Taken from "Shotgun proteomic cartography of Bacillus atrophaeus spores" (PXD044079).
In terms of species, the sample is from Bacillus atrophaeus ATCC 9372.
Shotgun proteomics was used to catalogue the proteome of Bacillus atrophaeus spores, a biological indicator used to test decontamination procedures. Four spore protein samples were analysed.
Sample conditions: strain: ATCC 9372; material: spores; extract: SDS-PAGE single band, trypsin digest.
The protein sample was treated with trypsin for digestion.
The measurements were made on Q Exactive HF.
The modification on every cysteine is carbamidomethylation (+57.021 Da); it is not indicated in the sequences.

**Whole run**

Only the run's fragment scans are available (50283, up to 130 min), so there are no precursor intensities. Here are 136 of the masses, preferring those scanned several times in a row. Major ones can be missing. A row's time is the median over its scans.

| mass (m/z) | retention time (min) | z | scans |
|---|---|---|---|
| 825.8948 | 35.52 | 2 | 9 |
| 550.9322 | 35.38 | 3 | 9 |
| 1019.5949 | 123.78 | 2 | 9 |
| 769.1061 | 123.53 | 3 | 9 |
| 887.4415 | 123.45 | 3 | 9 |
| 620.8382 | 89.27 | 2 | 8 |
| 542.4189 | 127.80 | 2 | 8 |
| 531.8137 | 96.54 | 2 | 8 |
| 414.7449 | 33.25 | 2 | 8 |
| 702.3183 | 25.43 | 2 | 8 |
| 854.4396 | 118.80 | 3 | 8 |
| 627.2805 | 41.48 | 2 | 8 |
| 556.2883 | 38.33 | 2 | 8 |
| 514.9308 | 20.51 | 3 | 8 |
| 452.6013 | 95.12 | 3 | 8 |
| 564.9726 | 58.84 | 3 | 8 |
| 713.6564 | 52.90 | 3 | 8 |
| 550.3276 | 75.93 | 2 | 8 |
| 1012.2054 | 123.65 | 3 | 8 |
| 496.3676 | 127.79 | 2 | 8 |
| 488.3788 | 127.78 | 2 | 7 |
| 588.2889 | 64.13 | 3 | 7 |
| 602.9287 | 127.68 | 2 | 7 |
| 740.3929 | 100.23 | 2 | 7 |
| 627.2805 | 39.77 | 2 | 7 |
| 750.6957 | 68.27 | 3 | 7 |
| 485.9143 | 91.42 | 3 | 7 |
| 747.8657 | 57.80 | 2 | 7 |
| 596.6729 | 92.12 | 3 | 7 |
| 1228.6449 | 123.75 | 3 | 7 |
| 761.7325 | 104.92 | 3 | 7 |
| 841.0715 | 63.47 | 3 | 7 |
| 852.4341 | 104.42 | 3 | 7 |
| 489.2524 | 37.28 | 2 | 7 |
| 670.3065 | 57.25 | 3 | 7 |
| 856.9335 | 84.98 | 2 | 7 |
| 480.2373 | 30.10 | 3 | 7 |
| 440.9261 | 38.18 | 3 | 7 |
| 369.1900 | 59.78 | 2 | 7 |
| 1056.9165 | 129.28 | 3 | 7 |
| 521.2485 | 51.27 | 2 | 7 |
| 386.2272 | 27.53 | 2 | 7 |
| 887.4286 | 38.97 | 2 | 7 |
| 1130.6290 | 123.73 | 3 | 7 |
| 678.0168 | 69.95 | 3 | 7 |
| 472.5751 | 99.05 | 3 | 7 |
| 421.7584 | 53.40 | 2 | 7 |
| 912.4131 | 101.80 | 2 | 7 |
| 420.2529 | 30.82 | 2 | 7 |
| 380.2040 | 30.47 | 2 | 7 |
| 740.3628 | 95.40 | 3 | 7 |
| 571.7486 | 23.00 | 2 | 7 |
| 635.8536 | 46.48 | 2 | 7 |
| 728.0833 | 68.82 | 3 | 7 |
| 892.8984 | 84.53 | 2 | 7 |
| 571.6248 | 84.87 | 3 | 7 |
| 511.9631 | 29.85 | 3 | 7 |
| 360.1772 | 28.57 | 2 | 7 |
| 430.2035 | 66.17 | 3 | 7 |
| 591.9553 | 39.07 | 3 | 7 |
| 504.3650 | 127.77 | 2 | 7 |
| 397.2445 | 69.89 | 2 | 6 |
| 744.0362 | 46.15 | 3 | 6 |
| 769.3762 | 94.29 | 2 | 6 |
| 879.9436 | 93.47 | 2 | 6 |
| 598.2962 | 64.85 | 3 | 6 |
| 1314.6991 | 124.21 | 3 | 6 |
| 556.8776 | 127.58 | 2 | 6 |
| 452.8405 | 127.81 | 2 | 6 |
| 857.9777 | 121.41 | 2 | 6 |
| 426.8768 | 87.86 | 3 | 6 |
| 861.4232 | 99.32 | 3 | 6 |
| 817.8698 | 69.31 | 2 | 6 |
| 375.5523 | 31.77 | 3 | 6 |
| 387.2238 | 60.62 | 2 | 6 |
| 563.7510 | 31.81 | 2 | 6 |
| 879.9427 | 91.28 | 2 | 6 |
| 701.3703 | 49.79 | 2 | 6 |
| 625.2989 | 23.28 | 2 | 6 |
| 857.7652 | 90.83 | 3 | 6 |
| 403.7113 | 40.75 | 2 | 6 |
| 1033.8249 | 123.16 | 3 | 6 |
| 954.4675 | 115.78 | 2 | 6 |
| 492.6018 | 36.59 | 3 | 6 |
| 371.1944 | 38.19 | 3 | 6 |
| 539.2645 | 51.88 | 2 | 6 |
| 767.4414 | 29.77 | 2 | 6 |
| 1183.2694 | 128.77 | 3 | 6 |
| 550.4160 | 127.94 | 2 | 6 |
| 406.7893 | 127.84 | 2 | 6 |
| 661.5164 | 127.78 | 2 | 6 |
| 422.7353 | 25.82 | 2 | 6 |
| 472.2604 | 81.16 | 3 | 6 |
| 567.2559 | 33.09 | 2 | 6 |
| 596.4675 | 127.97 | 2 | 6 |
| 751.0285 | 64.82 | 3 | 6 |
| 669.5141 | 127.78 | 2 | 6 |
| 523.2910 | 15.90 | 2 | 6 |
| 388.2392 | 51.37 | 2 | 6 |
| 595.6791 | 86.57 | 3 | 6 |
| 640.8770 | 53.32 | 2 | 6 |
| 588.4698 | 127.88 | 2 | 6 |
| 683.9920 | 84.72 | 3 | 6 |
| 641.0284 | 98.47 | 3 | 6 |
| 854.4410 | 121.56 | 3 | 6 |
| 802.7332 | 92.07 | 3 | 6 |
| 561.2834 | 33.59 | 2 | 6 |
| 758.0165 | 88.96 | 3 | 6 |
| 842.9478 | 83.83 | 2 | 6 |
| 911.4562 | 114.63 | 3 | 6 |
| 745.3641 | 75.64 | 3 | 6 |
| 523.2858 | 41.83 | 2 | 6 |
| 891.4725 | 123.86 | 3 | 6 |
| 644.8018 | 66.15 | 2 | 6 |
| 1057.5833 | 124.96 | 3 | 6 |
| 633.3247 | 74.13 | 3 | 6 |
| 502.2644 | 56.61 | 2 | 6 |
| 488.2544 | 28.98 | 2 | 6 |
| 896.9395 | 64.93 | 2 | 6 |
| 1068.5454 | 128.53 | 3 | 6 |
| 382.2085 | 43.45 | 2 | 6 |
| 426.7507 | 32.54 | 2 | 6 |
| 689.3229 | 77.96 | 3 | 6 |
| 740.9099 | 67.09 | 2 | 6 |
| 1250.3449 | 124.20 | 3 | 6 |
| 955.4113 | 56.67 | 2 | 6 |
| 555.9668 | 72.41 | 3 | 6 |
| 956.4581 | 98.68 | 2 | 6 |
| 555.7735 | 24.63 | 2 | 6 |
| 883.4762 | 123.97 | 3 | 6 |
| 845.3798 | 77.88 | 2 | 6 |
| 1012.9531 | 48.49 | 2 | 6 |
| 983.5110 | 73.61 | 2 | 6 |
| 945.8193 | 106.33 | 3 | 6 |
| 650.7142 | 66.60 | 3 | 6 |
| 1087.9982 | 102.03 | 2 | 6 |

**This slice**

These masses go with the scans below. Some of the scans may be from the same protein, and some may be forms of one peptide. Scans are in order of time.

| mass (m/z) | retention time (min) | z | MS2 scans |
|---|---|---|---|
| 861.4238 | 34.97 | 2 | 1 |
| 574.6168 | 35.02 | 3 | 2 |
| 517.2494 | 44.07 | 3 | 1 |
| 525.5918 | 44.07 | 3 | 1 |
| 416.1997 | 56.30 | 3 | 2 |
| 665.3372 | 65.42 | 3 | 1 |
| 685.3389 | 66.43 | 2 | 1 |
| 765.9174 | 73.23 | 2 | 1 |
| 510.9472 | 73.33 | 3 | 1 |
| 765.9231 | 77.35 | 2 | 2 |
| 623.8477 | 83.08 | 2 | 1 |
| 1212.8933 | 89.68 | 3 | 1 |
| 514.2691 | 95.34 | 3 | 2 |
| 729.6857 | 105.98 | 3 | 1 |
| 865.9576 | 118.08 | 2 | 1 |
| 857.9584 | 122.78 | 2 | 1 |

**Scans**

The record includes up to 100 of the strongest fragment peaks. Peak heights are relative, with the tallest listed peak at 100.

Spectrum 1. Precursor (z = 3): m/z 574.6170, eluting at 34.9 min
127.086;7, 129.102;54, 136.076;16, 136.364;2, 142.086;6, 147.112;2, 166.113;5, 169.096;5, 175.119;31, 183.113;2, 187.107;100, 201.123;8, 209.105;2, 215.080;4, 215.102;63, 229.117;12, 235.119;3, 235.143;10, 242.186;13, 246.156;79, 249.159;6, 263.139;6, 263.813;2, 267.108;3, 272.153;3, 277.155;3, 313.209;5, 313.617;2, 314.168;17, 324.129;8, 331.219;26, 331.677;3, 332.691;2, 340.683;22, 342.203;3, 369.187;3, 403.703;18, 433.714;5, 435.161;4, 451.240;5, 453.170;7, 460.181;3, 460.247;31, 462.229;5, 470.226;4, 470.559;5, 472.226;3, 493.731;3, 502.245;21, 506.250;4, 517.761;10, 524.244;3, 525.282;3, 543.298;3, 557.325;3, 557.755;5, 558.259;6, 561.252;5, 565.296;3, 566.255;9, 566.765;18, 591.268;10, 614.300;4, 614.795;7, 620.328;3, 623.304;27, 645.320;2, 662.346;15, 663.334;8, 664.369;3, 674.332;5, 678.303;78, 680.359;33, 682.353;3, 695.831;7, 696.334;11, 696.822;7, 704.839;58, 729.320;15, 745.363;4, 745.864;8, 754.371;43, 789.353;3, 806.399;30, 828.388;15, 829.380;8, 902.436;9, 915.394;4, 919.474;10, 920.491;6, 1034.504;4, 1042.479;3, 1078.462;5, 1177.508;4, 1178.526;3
Annotation:
| m/z | ion |
|---|---|
| 136.076 | Imm-Y |
| 166.113 | y2++ |
| 175.119 | y1 |
| 187.107 | a2 |
| 209.105 | HA internal |
| 215.102 | b2 |
| 235.119 | HP internal |
| 235.143 | VY-CO internal |
| 249.159 | YI-CO internal |
| 263.139 | VY internal |
| 267.108 | EH internal |
| 272.153 | y4++ |
| 277.155 | YI internal |
| 313.209 | y2-H2O |
| 314.168 | b3 |
| 324.129 | HAD internal |
| 331.219 | y2 |
| 331.677 | y5-H2O++ |
| 340.683 | y5++ |
| 369.187 | PDR internal |
| 433.714 | y7++ |
| 453.170 | EHAD internal |
| 470.226 | y11+++ |
| 470.559 | y11+++ isotope |
| 493.731 | y8-NH3++ |
| 502.245 | y8++ |
| 506.250 | HPDR internal |
| 543.298 | y4 |
| 557.755 | y9-H2O++ |
| 558.259 | y9-H2O++ isotope |
| 566.765 | y9++ |
| 614.300 | y10-H2O++ |
| 614.795 | y10-NH3++ |
| 623.304 | y10++ |
| 662.346 | y5-H2O |
| 663.334 | y5-NH3 |
| 680.359 | y5 |
| 695.831 | y11-H2O++ |
| 696.334 | y11-H2O++ isotope |
| 704.839 | y11++ |
| 745.363 | y12-H2O++ |
| 745.864 | y12-NH3++ |
| 754.371 | y12++ |
| 1042.479 | b9 |
Candidate: DVVYIEHADHPDRR
Confidence in the match: confident
Protein: Isoleucine--tRNA ligase (ileS, A0ABM5LW45)
Looks chimeric with: IDIKSETDAR/2 at m/z 574.30, with b2 229.117, y2 246.156, b3 342.203, y4 462.229, b5 557.325, y5 591.268, y6 678.303, y7 806.399, y9 1034.504

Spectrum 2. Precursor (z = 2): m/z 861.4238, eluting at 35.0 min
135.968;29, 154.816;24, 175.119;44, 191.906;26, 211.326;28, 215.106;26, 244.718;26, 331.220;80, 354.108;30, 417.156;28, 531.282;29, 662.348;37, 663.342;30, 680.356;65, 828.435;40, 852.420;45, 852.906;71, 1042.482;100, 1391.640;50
The same neutral mass as scan 1, in a different charge state and at about the same time. Shared peaks include scan 1's b2, b9, y1, y2 and y5.
Annotation:
| m/z | ion |
|---|---|
| 175.119 | y1 |
| 215.106 | b2 |
| 331.220 | y2 |
| 662.348 | y5-H2O |
| 663.342 | y5-NH3 |
| 680.356 | y5 |
| 852.420 | precursor-H2O++ |
| 852.906 | precursor-NH3++ |
| 1042.482 | b9 |
| 1391.640 | b12 |
Candidate: DVVYIEHADHPDRR
Confidence in the match: probable
Protein: Isoleucine--tRNA ligase (ileS, A0ABM5LW45)

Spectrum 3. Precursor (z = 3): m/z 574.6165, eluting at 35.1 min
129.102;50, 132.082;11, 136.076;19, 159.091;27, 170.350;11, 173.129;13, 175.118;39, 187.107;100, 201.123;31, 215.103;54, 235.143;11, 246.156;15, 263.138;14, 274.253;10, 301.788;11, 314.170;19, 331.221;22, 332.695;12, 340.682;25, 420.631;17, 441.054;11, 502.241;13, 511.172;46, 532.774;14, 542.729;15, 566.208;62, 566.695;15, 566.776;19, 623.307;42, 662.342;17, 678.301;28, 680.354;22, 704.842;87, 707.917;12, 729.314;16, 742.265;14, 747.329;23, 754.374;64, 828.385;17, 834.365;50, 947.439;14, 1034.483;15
Same precursor as scan 1 and at about the same time. The peaks in common include that scan's y2, y5, y5++, y8++, y9++, y10++, y11++ and y12++.
Annotation:
| m/z | ion |
|---|---|
| 136.076 | Imm-Y |
| 175.118 | y1 |
| 187.107 | a2 |
| 215.103 | b2 |
| 235.143 | VY-CO internal |
| 263.138 | VY internal |
| 314.170 | b3 |
| 331.221 | y2 |
| 340.682 | y5++ |
| 502.241 | y8++ |
| 566.776 | y9++ |
| 623.307 | y10++ |
| 662.342 | y5-H2O |
| 680.354 | y5 |
| 704.842 | y11++ |
| 754.374 | y12++ |
Candidate: DVVYIEHADHPDRR
Confidence in the match: confident
Protein: Isoleucine--tRNA ligase (ileS, A0ABM5LW45)

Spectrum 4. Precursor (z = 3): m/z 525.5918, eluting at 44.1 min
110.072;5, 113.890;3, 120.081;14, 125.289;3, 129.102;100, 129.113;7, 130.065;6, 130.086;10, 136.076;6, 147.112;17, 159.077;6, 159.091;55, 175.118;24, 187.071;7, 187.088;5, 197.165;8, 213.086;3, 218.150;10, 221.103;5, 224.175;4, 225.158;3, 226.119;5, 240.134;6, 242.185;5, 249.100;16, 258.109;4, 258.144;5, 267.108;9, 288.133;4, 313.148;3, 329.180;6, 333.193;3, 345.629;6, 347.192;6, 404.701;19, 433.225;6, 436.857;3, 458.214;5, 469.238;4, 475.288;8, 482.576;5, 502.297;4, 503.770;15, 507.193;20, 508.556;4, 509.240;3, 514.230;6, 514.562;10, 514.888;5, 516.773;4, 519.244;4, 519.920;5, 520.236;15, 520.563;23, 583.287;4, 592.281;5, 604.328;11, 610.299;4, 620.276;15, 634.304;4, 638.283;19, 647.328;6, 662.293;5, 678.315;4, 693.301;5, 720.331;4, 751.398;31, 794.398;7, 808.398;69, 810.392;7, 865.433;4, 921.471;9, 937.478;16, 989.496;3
Annotation:
| m/z | ion |
|---|---|
| 110.072 | Imm-H |
| 120.081 | Imm-F |
| 129.102 | y1-H2O |
| 130.086 | y1-NH3 |
| 147.112 | y1 |
| 159.091 | Imm-W |
| 218.150 | y2 |
| 249.100 | b2-H2O |
| 267.108 | b2 |
| 329.180 | y3-H2O |
| 347.192 | y3 |
| 469.238 | y7++ |
| 475.288 | y4 |
| 482.576 | y12+++ |
| 507.193 | b5-H2O |
| 516.773 | y8-H2O++ |
| 519.920 | precursor-NH3+++ |
| 604.328 | y5 |
| 620.276 | b6-H2O |
| 638.283 | b6 |
| 751.398 | y6 |
| 937.478 | y7 |
Candidate: EHGSNIWFEKEAK
Confidence in the match: confident
Protein: Isoleucine--tRNA ligase (ileS, A0ABM5LW45)

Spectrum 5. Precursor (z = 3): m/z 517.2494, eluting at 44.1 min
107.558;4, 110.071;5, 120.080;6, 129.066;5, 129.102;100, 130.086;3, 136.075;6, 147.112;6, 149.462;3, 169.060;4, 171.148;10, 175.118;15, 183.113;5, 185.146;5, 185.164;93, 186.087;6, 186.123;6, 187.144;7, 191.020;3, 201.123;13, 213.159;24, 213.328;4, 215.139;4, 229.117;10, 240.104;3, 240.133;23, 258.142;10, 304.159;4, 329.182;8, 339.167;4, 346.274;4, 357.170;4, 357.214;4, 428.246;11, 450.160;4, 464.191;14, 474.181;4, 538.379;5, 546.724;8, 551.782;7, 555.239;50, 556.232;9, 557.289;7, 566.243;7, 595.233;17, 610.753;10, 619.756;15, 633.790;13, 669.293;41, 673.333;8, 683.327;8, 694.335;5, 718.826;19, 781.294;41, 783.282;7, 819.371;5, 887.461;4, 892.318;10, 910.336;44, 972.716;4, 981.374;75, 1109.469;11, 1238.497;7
Annotation:
| m/z | ion |
|---|---|
| 175.118 | y1 |
| 185.164 | a2 |
| 201.123 | VE-CO internal |
| 213.159 | b2 |
| 229.117 | VE internal |
| 240.133 | EK-H2O internal |
| 258.142 | EK internal |
| 304.159 | y2 |
| 329.182 | EKA internal |
| 357.214 | VEK internal |
| 428.246 | VEKA internal |
| 464.191 | y3 |
| 546.724 | y9-NH3++ |
| 555.239 | y9++ |
| 595.233 | y4 |
| 610.753 | y10-H2O++ |
| 619.756 | y10++ |
| 669.293 | y11++ |
| 718.826 | y12++ |
| 781.294 | y6 |
| 892.318 | y7-H2O |
| 910.336 | y7 |
| 981.374 | y8 |
| 1109.469 | y9 |
Candidate: IVVEKAEGEMCER
Confidence in the match: confident
Protein: Isoleucine--tRNA ligase (ileS, A0ABM5LW45)

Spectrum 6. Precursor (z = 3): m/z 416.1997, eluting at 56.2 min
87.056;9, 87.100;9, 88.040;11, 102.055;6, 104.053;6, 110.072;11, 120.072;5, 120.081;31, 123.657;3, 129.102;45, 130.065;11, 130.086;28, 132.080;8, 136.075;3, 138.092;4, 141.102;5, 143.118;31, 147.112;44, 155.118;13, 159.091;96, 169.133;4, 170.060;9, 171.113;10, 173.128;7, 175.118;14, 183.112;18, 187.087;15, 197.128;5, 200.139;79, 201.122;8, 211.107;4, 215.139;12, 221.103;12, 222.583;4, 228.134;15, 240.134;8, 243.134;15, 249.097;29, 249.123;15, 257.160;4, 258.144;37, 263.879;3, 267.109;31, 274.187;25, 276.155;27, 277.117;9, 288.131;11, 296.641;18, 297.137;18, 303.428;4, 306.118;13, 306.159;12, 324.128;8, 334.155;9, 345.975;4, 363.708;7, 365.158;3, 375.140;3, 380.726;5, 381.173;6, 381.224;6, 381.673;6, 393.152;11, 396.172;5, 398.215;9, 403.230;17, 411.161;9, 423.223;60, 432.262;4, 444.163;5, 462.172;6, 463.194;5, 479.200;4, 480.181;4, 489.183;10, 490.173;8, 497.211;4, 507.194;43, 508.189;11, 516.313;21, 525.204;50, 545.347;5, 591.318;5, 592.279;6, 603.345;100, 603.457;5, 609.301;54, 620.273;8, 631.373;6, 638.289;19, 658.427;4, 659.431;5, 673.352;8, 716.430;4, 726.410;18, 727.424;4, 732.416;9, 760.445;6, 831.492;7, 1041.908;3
Compared with scan 4, the neutral mass is about 328.18 Da lighter. Shared peaks include scan 4's b2, b6 and y1. Shifted by that mass: scan 4's y5 to 276.155 (y2 here), y6 to 423.223 (y3 here), y7 to 609.301 (y4 here).
Annotation:
| m/z | ion |
|---|---|
| 87.056 | Imm-N |
| 102.055 | a1 |
| 110.072 | Imm-H |
| 120.081 | Imm-F |
| 129.102 | y1-H2O |
| 130.086 | y1-NH3 |
| 147.112 | y1 |
| 159.091 | Imm-W |
| 200.139 | NI-CO internal |
| 228.134 | NI internal |
| 249.097 | b2-H2O |
| 249.123 | FE-CO internal |
| 258.144 | y2-H2O |
| 267.109 | b2 |
| 276.155 | y2 |
| 277.117 | FE internal |
| 296.641 | y4-NH3++ |
| 306.118 | b3-H2O |
| 306.159 | WF-CO internal |
| 324.128 | b3 |
| 334.155 | WF internal |
| 393.152 | b4-H2O |
| 411.161 | b4 |
| 423.223 | y3 |
| 463.194 | WFE internal |
| 497.211 | a5 |
| 507.194 | b5-H2O |
| 525.204 | b5 |
| 592.279 | y4-NH3 |
| 609.301 | y4 |
| 620.273 | b6-H2O |
| 638.289 | b6 |
Candidate: EHGSNIWFEK
Confidence in the match: confident
Protein: Isoleucine--tRNA ligase (ileS, A0ABM5LW45)

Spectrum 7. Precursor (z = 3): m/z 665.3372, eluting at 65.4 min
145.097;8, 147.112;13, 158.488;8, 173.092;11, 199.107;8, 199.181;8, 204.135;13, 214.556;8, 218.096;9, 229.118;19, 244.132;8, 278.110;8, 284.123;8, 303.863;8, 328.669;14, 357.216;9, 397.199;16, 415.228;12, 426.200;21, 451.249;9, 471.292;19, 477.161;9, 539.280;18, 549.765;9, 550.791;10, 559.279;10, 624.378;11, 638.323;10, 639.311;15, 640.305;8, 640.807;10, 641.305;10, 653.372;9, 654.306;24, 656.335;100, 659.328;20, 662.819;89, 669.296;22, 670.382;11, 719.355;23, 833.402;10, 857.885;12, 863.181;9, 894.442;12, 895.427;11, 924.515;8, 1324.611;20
Annotation:
| m/z | ion |
|---|---|
| 147.112 | y1 |
| 173.092 | a2 |
| 204.135 | y2 |
| 229.118 | DL internal |
| 284.123 | PEG internal |
| 328.669 | y7++ |
| 397.199 | y8++ |
| 415.228 | y4 |
| 426.200 | b4-H2O |
| 539.280 | b5-H2O |
| 549.765 | y11++ |
| 550.791 | b10++ |
| 559.279 | y6 |
| 638.323 | y7-H2O |
| 639.311 | y7-NH3 |
| 654.306 | y13-NH3++ |
| 656.335 | y7 |
| 659.328 | precursor-H2O+++ |
| 662.819 | y13++ |
| 669.296 | PEGFTH internal |
| 670.382 | b6 |
| 719.355 | y14++ |
| 833.402 | y16++ |
| 894.442 | y9 |
| 1324.611 | y13 |
Candidate: EAKDLLPEGFTHPGSPNGK
Confidence in the match: confident
Protein: Isoleucine--tRNA ligase (ileS, A0ABM5LW45)

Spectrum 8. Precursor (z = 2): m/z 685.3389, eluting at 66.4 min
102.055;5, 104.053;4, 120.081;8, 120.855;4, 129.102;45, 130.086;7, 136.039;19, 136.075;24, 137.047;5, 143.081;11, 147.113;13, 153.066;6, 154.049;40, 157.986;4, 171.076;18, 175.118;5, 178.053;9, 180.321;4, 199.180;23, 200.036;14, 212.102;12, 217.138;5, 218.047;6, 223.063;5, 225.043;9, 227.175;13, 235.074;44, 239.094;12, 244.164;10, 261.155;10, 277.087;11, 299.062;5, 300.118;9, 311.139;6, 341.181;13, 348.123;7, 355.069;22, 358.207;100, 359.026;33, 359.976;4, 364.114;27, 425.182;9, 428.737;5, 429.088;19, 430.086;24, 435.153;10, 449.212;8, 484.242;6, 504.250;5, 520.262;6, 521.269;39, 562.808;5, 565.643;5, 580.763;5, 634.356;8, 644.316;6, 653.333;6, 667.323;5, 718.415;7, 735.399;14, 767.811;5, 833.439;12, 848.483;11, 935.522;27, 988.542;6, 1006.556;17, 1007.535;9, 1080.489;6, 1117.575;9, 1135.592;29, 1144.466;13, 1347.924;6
Annotation:
| m/z | ion |
|---|---|
| 102.055 | Imm-E |
| 104.053 | Imm-M |
| 129.102 | y1-H2O |
| 130.086 | y1-NH3 |
| 136.075 | Imm-Y |
| 147.113 | y1 |
| 171.076 | b2-CH4SO |
| 212.102 | PN internal |
| 235.074 | b2 |
| 261.155 | y2 |
| 277.087 | M(ox)E internal |
| 300.118 | b3-CH4SO |
| 341.181 | y3-NH3 |
| 348.123 | M(ox)EA internal |
| 358.207 | y3 |
| 364.114 | b3 |
| 435.153 | b4 |
| 504.250 | y4-NH3 |
| 521.269 | y4 |
| 634.356 | y5 |
| 653.333 | precursor-CH4SO++ |
| 735.399 | y6 |
| 848.483 | y7 |
| 935.522 | y8 |
| 988.542 | y9-H2O |
| 1006.556 | y9 |
| 1117.575 | y10-H2O |
| 1135.592 | y10 |
Candidate: SM(ox)EASLTLYPNK
Confidence in the match: confident
Protein: Isoleucine--tRNA ligase (ileS, A0ABM5LW45)

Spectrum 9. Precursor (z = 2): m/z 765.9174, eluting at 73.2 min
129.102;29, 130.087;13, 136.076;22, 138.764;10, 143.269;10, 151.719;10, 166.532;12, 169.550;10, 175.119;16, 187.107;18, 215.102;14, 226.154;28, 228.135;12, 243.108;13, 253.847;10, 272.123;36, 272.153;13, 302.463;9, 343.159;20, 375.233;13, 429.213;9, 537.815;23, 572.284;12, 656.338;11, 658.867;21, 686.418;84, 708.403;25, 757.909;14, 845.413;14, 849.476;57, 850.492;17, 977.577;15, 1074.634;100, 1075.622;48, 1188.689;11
Annotation:
| m/z | ion |
|---|---|
| 136.076 | Imm-Y |
| 175.119 | y1 |
| 187.107 | a2 |
| 215.102 | b2 |
| 226.154 | PK internal |
| 228.135 | VGA internal |
| 243.108 | GAN internal |
| 272.123 | b3 |
| 343.159 | b4 |
| 375.233 | y3 |
| 537.815 | y9++ |
| 658.867 | y12++ |
| 686.418 | y6 |
| 708.403 | y13++ |
| 845.413 | b8 |
| 849.476 | y7 |
| 977.577 | y8 |
| 1074.634 | y9 |
Candidate: DVGANPKYPTLSLR
Confidence in the match: confident
Protein: Isoleucine--tRNA ligase (ileS, A0ABM5LW45)

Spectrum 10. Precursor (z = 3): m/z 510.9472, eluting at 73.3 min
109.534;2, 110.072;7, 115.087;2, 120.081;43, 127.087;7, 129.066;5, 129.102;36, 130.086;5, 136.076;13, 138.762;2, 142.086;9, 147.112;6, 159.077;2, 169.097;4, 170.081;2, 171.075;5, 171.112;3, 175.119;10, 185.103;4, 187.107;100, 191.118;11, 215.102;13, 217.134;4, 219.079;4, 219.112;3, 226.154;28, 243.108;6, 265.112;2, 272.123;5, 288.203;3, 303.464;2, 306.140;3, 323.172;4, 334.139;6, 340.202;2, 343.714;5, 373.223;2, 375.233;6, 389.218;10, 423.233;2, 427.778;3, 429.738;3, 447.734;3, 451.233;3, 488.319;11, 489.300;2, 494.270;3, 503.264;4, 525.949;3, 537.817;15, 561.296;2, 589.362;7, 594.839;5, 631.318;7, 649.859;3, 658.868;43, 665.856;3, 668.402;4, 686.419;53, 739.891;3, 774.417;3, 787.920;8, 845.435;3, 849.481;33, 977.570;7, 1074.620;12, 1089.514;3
The same neutral mass as scan 9, at another charge and at about the same time. Shared peaks include that scan's y1, y3, y6, y7, y8, y9, y9++ and y12++.
Annotation:
| m/z | ion |
|---|---|
| 129.066 | GA internal |
| 136.076 | Imm-Y |
| 175.119 | y1 |
| 187.107 | a2 |
| 215.102 | b2 |
| 226.154 | PK internal |
| 243.108 | GAN internal |
| 272.123 | b3 |
| 288.203 | y2 |
| 343.714 | y6++ |
| 375.233 | y3 |
| 389.218 | PKY internal |
| 488.319 | y4 |
| 503.264 | NPKY internal |
| 537.817 | y9++ |
| 589.362 | y5 |
| 594.839 | y10++ |
| 649.859 | y12-H2O++ |
| 658.868 | y12++ |
| 668.402 | y6-H2O |
| 686.419 | y6 |
| 849.481 | y7 |
| 977.570 | y8 |
| 1074.620 | y9 |
Candidate: DVGANPKYPTLSLR
Confidence in the match: confident
Protein: Isoleucine--tRNA ligase (ileS, A0ABM5LW45)

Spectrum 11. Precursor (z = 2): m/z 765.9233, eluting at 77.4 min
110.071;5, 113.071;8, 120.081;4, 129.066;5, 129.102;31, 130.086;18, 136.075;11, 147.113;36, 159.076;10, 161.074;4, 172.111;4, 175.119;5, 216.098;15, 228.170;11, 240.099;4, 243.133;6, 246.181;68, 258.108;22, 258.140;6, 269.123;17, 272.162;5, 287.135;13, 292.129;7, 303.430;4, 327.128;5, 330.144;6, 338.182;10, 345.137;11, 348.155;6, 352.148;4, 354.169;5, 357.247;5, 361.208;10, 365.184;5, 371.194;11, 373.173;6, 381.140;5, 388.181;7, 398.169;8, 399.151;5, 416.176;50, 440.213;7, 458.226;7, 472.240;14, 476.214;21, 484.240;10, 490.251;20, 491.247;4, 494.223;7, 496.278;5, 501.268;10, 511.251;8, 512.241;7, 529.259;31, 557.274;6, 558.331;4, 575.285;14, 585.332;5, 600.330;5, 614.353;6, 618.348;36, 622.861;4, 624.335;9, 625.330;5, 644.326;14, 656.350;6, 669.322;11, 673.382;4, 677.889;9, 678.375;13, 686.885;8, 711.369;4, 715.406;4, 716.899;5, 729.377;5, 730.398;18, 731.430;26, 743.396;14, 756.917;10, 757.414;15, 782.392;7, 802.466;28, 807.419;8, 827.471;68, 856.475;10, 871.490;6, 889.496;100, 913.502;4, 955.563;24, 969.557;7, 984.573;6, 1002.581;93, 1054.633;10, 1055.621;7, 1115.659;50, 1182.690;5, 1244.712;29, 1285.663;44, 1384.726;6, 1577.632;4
Annotation:
| m/z | ion |
|---|---|
| 129.102 | y1-H2O |
| 130.086 | y1-NH3 |
| 147.113 | y1 |
| 159.076 | b2 |
| 216.098 | SQ internal |
| 228.170 | y2-H2O |
| 240.099 | QE-H2O internal |
| 243.133 | EL internal |
| 246.181 | y2 |
| 258.108 | QE internal |
| 269.123 | b3-H2O |
| 272.162 | LSA internal |
| 287.135 | b3 |
| 327.128 | SQE-H2O internal |
| 345.137 | SQE internal |
| 361.208 | y3 |
| 371.194 | QEL internal |
| 373.173 | KED internal |
| 388.181 | a4 |
| 398.169 | b4-H2O |
| 399.151 | b4-NH3 |
| 416.176 | b4 |
| 458.226 | SQEL internal |
| 472.240 | y4-H2O |
| 490.251 | y4 |
| 501.268 | a5 |
| 511.251 | b5-H2O |
| 512.241 | b5-NH3 |
| 529.259 | b5 |
| 558.331 | y10++ |
| 600.330 | y5-H2O |
| 618.348 | y5 |
| 622.861 | y11++ |
| 624.335 | b6-H2O |
| 677.889 | y12-H2O++ |
| 678.375 | y12-NH3++ |
| 686.885 | y12++ |
| 711.369 | b7-H2O |
| 729.377 | b7 |
| 730.398 | y13++ |
| 731.430 | y6 |
| 756.917 | precursor-H2O++ |
| 757.414 | precursor-NH3++ |
| 802.466 | y7 |
| 871.490 | y8-H2O |
| 889.496 | y8 |
| 913.502 | b9 |
| 984.573 | y9-H2O |
| 1002.581 | y9 |
| 1115.659 | y10 |
| 1244.712 | y11 |
| 1285.663 | b12 |
| 1384.726 | b13 |
Candidate: ASQELLSAIKEDVK
Confidence in the match: confident
Protein: Isoleucine--tRNA ligase (ileS, A0ABM5LW45)

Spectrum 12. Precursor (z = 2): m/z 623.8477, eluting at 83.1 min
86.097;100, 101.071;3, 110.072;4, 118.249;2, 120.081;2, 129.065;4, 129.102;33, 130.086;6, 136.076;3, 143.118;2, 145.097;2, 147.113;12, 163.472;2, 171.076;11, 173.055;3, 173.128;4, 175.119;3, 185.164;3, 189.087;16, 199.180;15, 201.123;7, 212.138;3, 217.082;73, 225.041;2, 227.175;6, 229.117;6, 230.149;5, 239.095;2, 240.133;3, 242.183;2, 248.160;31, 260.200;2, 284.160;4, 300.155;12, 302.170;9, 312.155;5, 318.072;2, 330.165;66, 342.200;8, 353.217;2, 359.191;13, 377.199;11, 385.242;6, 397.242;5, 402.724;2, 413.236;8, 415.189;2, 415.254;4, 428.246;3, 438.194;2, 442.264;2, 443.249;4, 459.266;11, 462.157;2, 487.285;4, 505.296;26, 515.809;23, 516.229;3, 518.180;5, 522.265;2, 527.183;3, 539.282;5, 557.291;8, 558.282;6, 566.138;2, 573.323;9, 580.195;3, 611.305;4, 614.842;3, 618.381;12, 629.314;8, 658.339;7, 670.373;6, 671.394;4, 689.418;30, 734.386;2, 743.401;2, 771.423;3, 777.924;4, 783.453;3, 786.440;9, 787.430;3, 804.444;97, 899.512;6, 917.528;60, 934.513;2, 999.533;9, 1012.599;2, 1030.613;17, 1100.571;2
Annotation:
| m/z | ion |
|---|---|
| 86.097 | Imm-L/I |
| 129.102 | y1-H2O |
| 130.086 | y1-NH3 |
| 147.113 | y1 |
| 189.087 | a2 |
| 199.180 | LL-CO internal |
| 201.123 | DL-CO internal |
| 217.082 | b2 |
| 227.175 | LL internal |
| 229.117 | DL internal |
| 230.149 | y2-H2O |
| 248.160 | y2 |
| 300.155 | LDA internal |
| 302.170 | a3 |
| 312.155 | b3-H2O |
| 330.165 | b3 |
| 342.200 | DLL internal |
| 359.191 | y3-H2O |
| 377.199 | y3 |
| 402.724 | y7++ |
| 413.236 | LLDA internal |
| 415.254 | a4 |
| 442.264 | AIKE internal |
| 443.249 | b4 |
| 459.266 | y8++ |
| 487.285 | y4-H2O |
| 505.296 | y4 |
| 515.809 | y9++ |
| 573.323 | y10++ |
| 611.305 | b6-H2O |
| 614.842 | precursor-H2O++ |
| 618.381 | y5 |
| 629.314 | b6 |
| 689.418 | y6 |
| 786.440 | y7-H2O |
| 804.444 | y7 |
| 899.512 | y8-H2O |
| 917.528 | y8 |
| 999.533 | b9 |
| 1012.599 | y9-H2O |
| 1030.613 | y9 |
| 1100.571 | b10 |
Candidate: TDLLDAIKETK
Confidence in the match: confident
Protein: Isoleucine--tRNA ligase (ileS, A0ABM5LW45)

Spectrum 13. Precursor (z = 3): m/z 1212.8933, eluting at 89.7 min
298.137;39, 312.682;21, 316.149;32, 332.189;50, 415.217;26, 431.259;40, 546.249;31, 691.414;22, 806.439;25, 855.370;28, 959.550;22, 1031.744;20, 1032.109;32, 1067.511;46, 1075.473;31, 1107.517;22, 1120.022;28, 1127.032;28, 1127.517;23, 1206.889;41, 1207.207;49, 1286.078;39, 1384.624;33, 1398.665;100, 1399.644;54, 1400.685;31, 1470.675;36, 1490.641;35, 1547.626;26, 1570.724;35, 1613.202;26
Annotation:
| m/z | ion |
|---|---|
| 298.137 | b3-H2O |
| 316.149 | b3 |
| 332.189 | y3 |
| 415.217 | b4 |
| 431.259 | y4 |
| 546.249 | b5 |
| 691.414 | y6 |
| 806.439 | y7 |
| 1067.511 | b10 |
| 1075.473 | b21-H2O++ |
| 1107.517 | y10 |
| 1120.022 | b22++ |
| 1127.032 | y22++ |
| 1206.889 | precursor-H2O+++ |
| 1207.207 | precursor-NH3+++ |
| 1384.624 | b13 |
| 1398.665 | y13 |
| 1570.724 | y15 |
Candidate: DSLVMLGDHVTTDAGTGCVHTAPGHGEDDFIVGQK
Confidence in the match: probable
Protein: Isoleucine--tRNA ligase (ileS, A0ABM5LW45)

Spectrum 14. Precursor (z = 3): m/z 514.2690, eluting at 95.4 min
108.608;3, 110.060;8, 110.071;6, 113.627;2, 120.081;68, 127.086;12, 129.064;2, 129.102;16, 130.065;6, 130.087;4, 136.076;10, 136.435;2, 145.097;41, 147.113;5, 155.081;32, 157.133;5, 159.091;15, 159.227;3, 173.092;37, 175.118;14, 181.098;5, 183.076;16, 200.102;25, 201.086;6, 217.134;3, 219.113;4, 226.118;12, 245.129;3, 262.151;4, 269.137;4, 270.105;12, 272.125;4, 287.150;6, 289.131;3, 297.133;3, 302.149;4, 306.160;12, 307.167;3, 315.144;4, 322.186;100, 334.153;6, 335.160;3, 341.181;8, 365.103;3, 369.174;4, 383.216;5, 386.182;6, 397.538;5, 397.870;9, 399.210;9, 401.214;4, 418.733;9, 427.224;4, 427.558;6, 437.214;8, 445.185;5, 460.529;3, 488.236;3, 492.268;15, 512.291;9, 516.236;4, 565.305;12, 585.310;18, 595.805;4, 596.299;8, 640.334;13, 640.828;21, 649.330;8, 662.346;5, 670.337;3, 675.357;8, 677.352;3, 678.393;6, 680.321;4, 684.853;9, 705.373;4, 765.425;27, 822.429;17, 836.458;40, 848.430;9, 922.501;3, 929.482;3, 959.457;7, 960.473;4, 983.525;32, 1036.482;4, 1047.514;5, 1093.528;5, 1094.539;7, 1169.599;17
Annotation:
| m/z | ion |
|---|---|
| 120.081 | Imm-F |
| 145.097 | a2 |
| 155.081 | b2-H2O |
| 159.091 | Imm-W |
| 173.092 | b2 |
| 175.118 | y1 |
| 200.102 | AQ internal |
| 219.113 | y3++ |
| 226.118 | b3-H2O |
| 287.150 | QW-CO internal |
| 306.160 | WF-CO internal |
| 315.144 | QW internal |
| 322.186 | y2 |
| 334.153 | WF internal |
| 383.216 | y6++ |
| 386.182 | AQW internal |
| 418.733 | y7++ |
| 437.214 | y3 |
| 492.268 | y8++ |
| 565.305 | y4 |
| 585.310 | y9++ |
| 640.334 | y10-H2O++ |
| 640.828 | y10-NH3++ |
| 649.330 | y10++ |
| 678.393 | y5 |
| 684.853 | y11++ |
| 765.425 | y6 |
| 836.458 | y7 |
| 959.457 | b9-NH3 |
| 983.525 | y8 |
| 1169.599 | y9 |
Candidate: ATAQWFASIKDFR
Confidence in the match: confident
Protein: Isoleucine--tRNA ligase (ileS, A0ABM5LW45)
Looks chimeric with: EAFPGDVFYLHSR/3 at m/z 513.25, with b2 201.086, y2 262.151, y3 399.210, y4 512.291, y5 675.357, y6 822.429

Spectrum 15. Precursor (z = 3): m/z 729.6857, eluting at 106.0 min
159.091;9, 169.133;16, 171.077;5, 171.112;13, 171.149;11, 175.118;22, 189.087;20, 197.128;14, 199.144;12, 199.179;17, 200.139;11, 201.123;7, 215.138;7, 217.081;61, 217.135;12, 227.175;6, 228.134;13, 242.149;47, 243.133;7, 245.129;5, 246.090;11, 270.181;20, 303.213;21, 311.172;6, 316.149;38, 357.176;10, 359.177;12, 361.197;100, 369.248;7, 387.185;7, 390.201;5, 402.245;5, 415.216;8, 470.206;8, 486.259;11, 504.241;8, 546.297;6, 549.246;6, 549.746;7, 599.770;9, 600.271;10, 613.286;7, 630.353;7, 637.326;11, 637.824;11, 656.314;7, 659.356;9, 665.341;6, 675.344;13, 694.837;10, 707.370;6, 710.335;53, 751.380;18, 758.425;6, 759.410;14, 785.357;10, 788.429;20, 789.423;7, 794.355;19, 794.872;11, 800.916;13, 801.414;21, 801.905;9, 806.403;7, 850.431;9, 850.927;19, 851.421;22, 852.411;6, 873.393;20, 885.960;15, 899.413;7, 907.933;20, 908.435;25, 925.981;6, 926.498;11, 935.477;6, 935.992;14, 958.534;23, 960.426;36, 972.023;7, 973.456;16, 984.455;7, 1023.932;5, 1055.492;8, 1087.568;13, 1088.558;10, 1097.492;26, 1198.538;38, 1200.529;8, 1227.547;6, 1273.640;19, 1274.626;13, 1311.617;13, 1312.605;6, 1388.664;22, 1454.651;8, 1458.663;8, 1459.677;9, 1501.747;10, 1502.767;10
Annotation:
| m/z | ion |
|---|---|
| 159.091 | Imm-W |
| 175.118 | y1 |
| 242.149 | b3 |
| 357.176 | NLE internal |
| 359.177 | LMN internal |
| 361.197 | y2 |
| 390.201 | LEF internal |
| 470.206 | b5-NH3 |
| 504.241 | NLEF internal |
| 549.246 | y8++ |
| 549.746 | y8++ isotope |
| 599.770 | y9++ |
| 600.271 | y9++ isotope |
| 613.286 | y4 |
| 656.314 | y10++ |
| 710.335 | y5 |
| 785.357 | y12-H2O++ |
| 873.393 | y6 |
| 899.413 | y14-NH3++ |
| 907.933 | y14++ |
| 908.435 | y14++ isotope |
| 960.426 | y7 |
| 973.456 | y15++ |
| 1097.492 | y8 |
| 1198.538 | y9 |
| 1311.617 | y10 |
| 1459.677 | b13-H2O |
Candidate: GALMNLEFITHSYPHDWR
Confidence in the match: confident
Protein: Isoleucine--tRNA ligase (ileS, A0ABM5LW45)

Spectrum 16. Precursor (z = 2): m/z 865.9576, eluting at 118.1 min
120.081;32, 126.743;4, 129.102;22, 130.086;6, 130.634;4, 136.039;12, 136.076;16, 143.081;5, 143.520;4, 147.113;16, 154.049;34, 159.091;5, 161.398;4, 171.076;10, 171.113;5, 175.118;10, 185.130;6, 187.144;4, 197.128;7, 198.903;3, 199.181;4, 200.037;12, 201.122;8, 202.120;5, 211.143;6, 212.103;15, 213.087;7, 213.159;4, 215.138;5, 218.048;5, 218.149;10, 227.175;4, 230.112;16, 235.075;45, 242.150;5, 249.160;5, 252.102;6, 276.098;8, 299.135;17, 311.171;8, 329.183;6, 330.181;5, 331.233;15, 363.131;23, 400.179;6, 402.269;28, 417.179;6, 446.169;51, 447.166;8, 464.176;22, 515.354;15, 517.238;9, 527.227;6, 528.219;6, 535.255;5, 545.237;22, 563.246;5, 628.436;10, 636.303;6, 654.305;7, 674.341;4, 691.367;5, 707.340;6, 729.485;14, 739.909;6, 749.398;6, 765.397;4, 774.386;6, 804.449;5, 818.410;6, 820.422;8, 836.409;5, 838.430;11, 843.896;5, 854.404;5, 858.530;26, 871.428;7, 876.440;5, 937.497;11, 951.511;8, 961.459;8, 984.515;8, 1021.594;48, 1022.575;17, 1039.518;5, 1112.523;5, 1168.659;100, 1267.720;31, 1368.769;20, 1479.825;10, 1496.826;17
Annotation:
| m/z | ion |
|---|---|
| 120.081 | Imm-F |
| 129.102 | y1-H2O |
| 130.086 | y1-NH3 |
| 136.076 | Imm-Y |
| 147.113 | y1 |
| 171.076 | b2-CH4SO |
| 185.130 | LA internal |
| 187.144 | TL-CO internal |
| 197.128 | TL-H2O internal |
| 199.181 | LL-CO internal |
| 201.122 | y2-NH3 |
| 202.120 | QT-CO internal |
| 212.103 | QT-H2O internal |
| 215.138 | TL internal |
| 218.149 | y2 |
| 227.175 | LL internal |
| 230.112 | QT internal |
| 235.075 | b2 |
| 276.098 | M(ox)Q internal |
| 299.135 | b3-CH4SO |
| 311.171 | QTV-H2O internal |
| 329.183 | QTV internal |
| 331.233 | y3 |
| 363.131 | b3 |
| 400.179 | b4-CH4SO |
| 402.269 | y4 |
| 446.169 | b4-H2O |
| 464.176 | b4 |
| 515.354 | y5 |
| 535.255 | a5 |
| 545.237 | b5-H2O |
| 563.246 | b5 |
| 628.436 | y6 |
| 729.485 | y7 |
| 739.909 | y13-H2O++ |
| 858.530 | y8 |
| 1021.594 | y9 |
| 1168.659 | y10 |
| 1267.720 | y11 |
| 1368.769 | y12 |
| 1479.825 | y13-NH3 |
| 1496.826 | y13 |
Candidate: SM(ox)QTVFYETLLALAK
Confidence in the match: confident
Protein: Isoleucine--tRNA ligase (ileS, A0ABM5LW45)

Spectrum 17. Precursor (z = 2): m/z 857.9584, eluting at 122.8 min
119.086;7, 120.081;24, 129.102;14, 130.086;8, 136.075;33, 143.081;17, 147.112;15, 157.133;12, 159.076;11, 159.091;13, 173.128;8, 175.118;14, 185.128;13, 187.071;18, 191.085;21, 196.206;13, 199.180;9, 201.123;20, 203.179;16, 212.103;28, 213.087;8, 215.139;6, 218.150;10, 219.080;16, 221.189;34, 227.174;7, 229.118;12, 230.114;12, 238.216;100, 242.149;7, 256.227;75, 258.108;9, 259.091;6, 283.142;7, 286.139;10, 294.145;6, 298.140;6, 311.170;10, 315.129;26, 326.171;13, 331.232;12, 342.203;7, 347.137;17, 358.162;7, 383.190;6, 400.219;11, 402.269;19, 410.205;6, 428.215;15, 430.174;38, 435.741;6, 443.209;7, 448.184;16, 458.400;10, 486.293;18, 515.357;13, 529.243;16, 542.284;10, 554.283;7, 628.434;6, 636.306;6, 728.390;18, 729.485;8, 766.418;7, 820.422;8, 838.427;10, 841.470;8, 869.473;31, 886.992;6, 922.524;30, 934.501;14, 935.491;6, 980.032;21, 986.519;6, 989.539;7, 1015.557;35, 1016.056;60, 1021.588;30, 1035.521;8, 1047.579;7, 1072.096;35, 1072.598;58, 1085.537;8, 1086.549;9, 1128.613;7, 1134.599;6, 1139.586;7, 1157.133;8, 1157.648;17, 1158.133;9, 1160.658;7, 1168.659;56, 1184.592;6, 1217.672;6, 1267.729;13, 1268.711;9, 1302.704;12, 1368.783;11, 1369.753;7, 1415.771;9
Compared with scan 16, this peptide measures about 16.00 Da lighter. Shared peaks include scan 16's y4, y5, y6, y7, y9, y10, y11 and y12. Shifted by that mass: that scan's b2 to 219.080, b3 to 347.137, b4 to 448.184.
Annotation:
| m/z | ion |
|---|---|
| 120.081 | Imm-F |
| 129.102 | y1-H2O |
| 130.086 | y1-NH3 |
| 136.075 | Imm-Y |
| 147.112 | y1 |
| 191.085 | a2 |
| 201.123 | y2-NH3 |
| 218.150 | y2 |
| 219.080 | b2 |
| 331.232 | y3 |
| 347.137 | b3 |
| 402.269 | y4 |
| 410.205 | VFY internal |
| 430.174 | b4-H2O |
| 448.184 | b4 |
| 515.357 | y5 |
| 529.243 | b5-H2O |
| 628.434 | y6 |
| 729.485 | y7 |
| 1021.588 | y9 |
| 1168.659 | y10 |
| 1267.729 | y11 |
| 1368.783 | y12 |
Candidate: SMQTVFYETLLALAK
Confidence in the match: confident
Protein: Isoleucine--tRNA ligase (ileS, A0ABM5LW45)
Looks chimeric with: ALEEVIYFASYVVTDPANTPLEK/3 at m/z 857.11, with b2 185.128, b4 443.209, y4 486.293, b5 542.284, y8 869.473, y10 1085.537

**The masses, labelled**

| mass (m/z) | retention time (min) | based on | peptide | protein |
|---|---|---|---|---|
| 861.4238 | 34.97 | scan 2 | DVVYIEHADHPDRR | ileS |
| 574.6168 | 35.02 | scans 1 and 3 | DVVYIEHADHPDRR | ileS |
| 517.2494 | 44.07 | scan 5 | IVVEKAEGEMCER | ileS |
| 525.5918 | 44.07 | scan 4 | EHGSNIWFEKEAK | ileS |
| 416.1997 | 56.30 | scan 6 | EHGSNIWFEK | ileS |
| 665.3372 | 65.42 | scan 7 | EAKDLLPEGFTHPGSPNGK | ileS |
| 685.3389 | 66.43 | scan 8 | SM(ox)EASLTLYPNK | ileS |
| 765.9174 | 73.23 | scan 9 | DVGANPKYPTLSLR | ileS |
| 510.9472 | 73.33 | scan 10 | DVGANPKYPTLSLR | ileS |
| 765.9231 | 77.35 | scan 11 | ASQELLSAIKEDVK | ileS |
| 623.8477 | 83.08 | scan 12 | TDLLDAIKETK | ileS |
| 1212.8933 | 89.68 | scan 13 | DSLVMLGDHVTTDAGTGCVHTAPGHGEDDFIVGQK | ileS |
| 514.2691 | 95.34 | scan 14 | ATAQWFASIKDFR | ileS |
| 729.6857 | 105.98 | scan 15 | GALMNLEFITHSYPHDWR | ileS |
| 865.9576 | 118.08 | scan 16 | SM(ox)QTVFYETLLALAK | ileS |
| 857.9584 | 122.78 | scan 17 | SMQTVFYETLLALAK | ileS |

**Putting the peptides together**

- Scans 1, 2, 3, 4, 5, 6, 7, 8, 9, 10, 11, 12, 13, 14, 15, 16 and 17: 13 peptides of Isoleucine--tRNA ligase (ileS, A0ABM5LW45). These scans cover residues 305-339, 381-398, 407-430, 488-516, 725-753, 825-850, 877-889 and 896-909 of its 920 residues.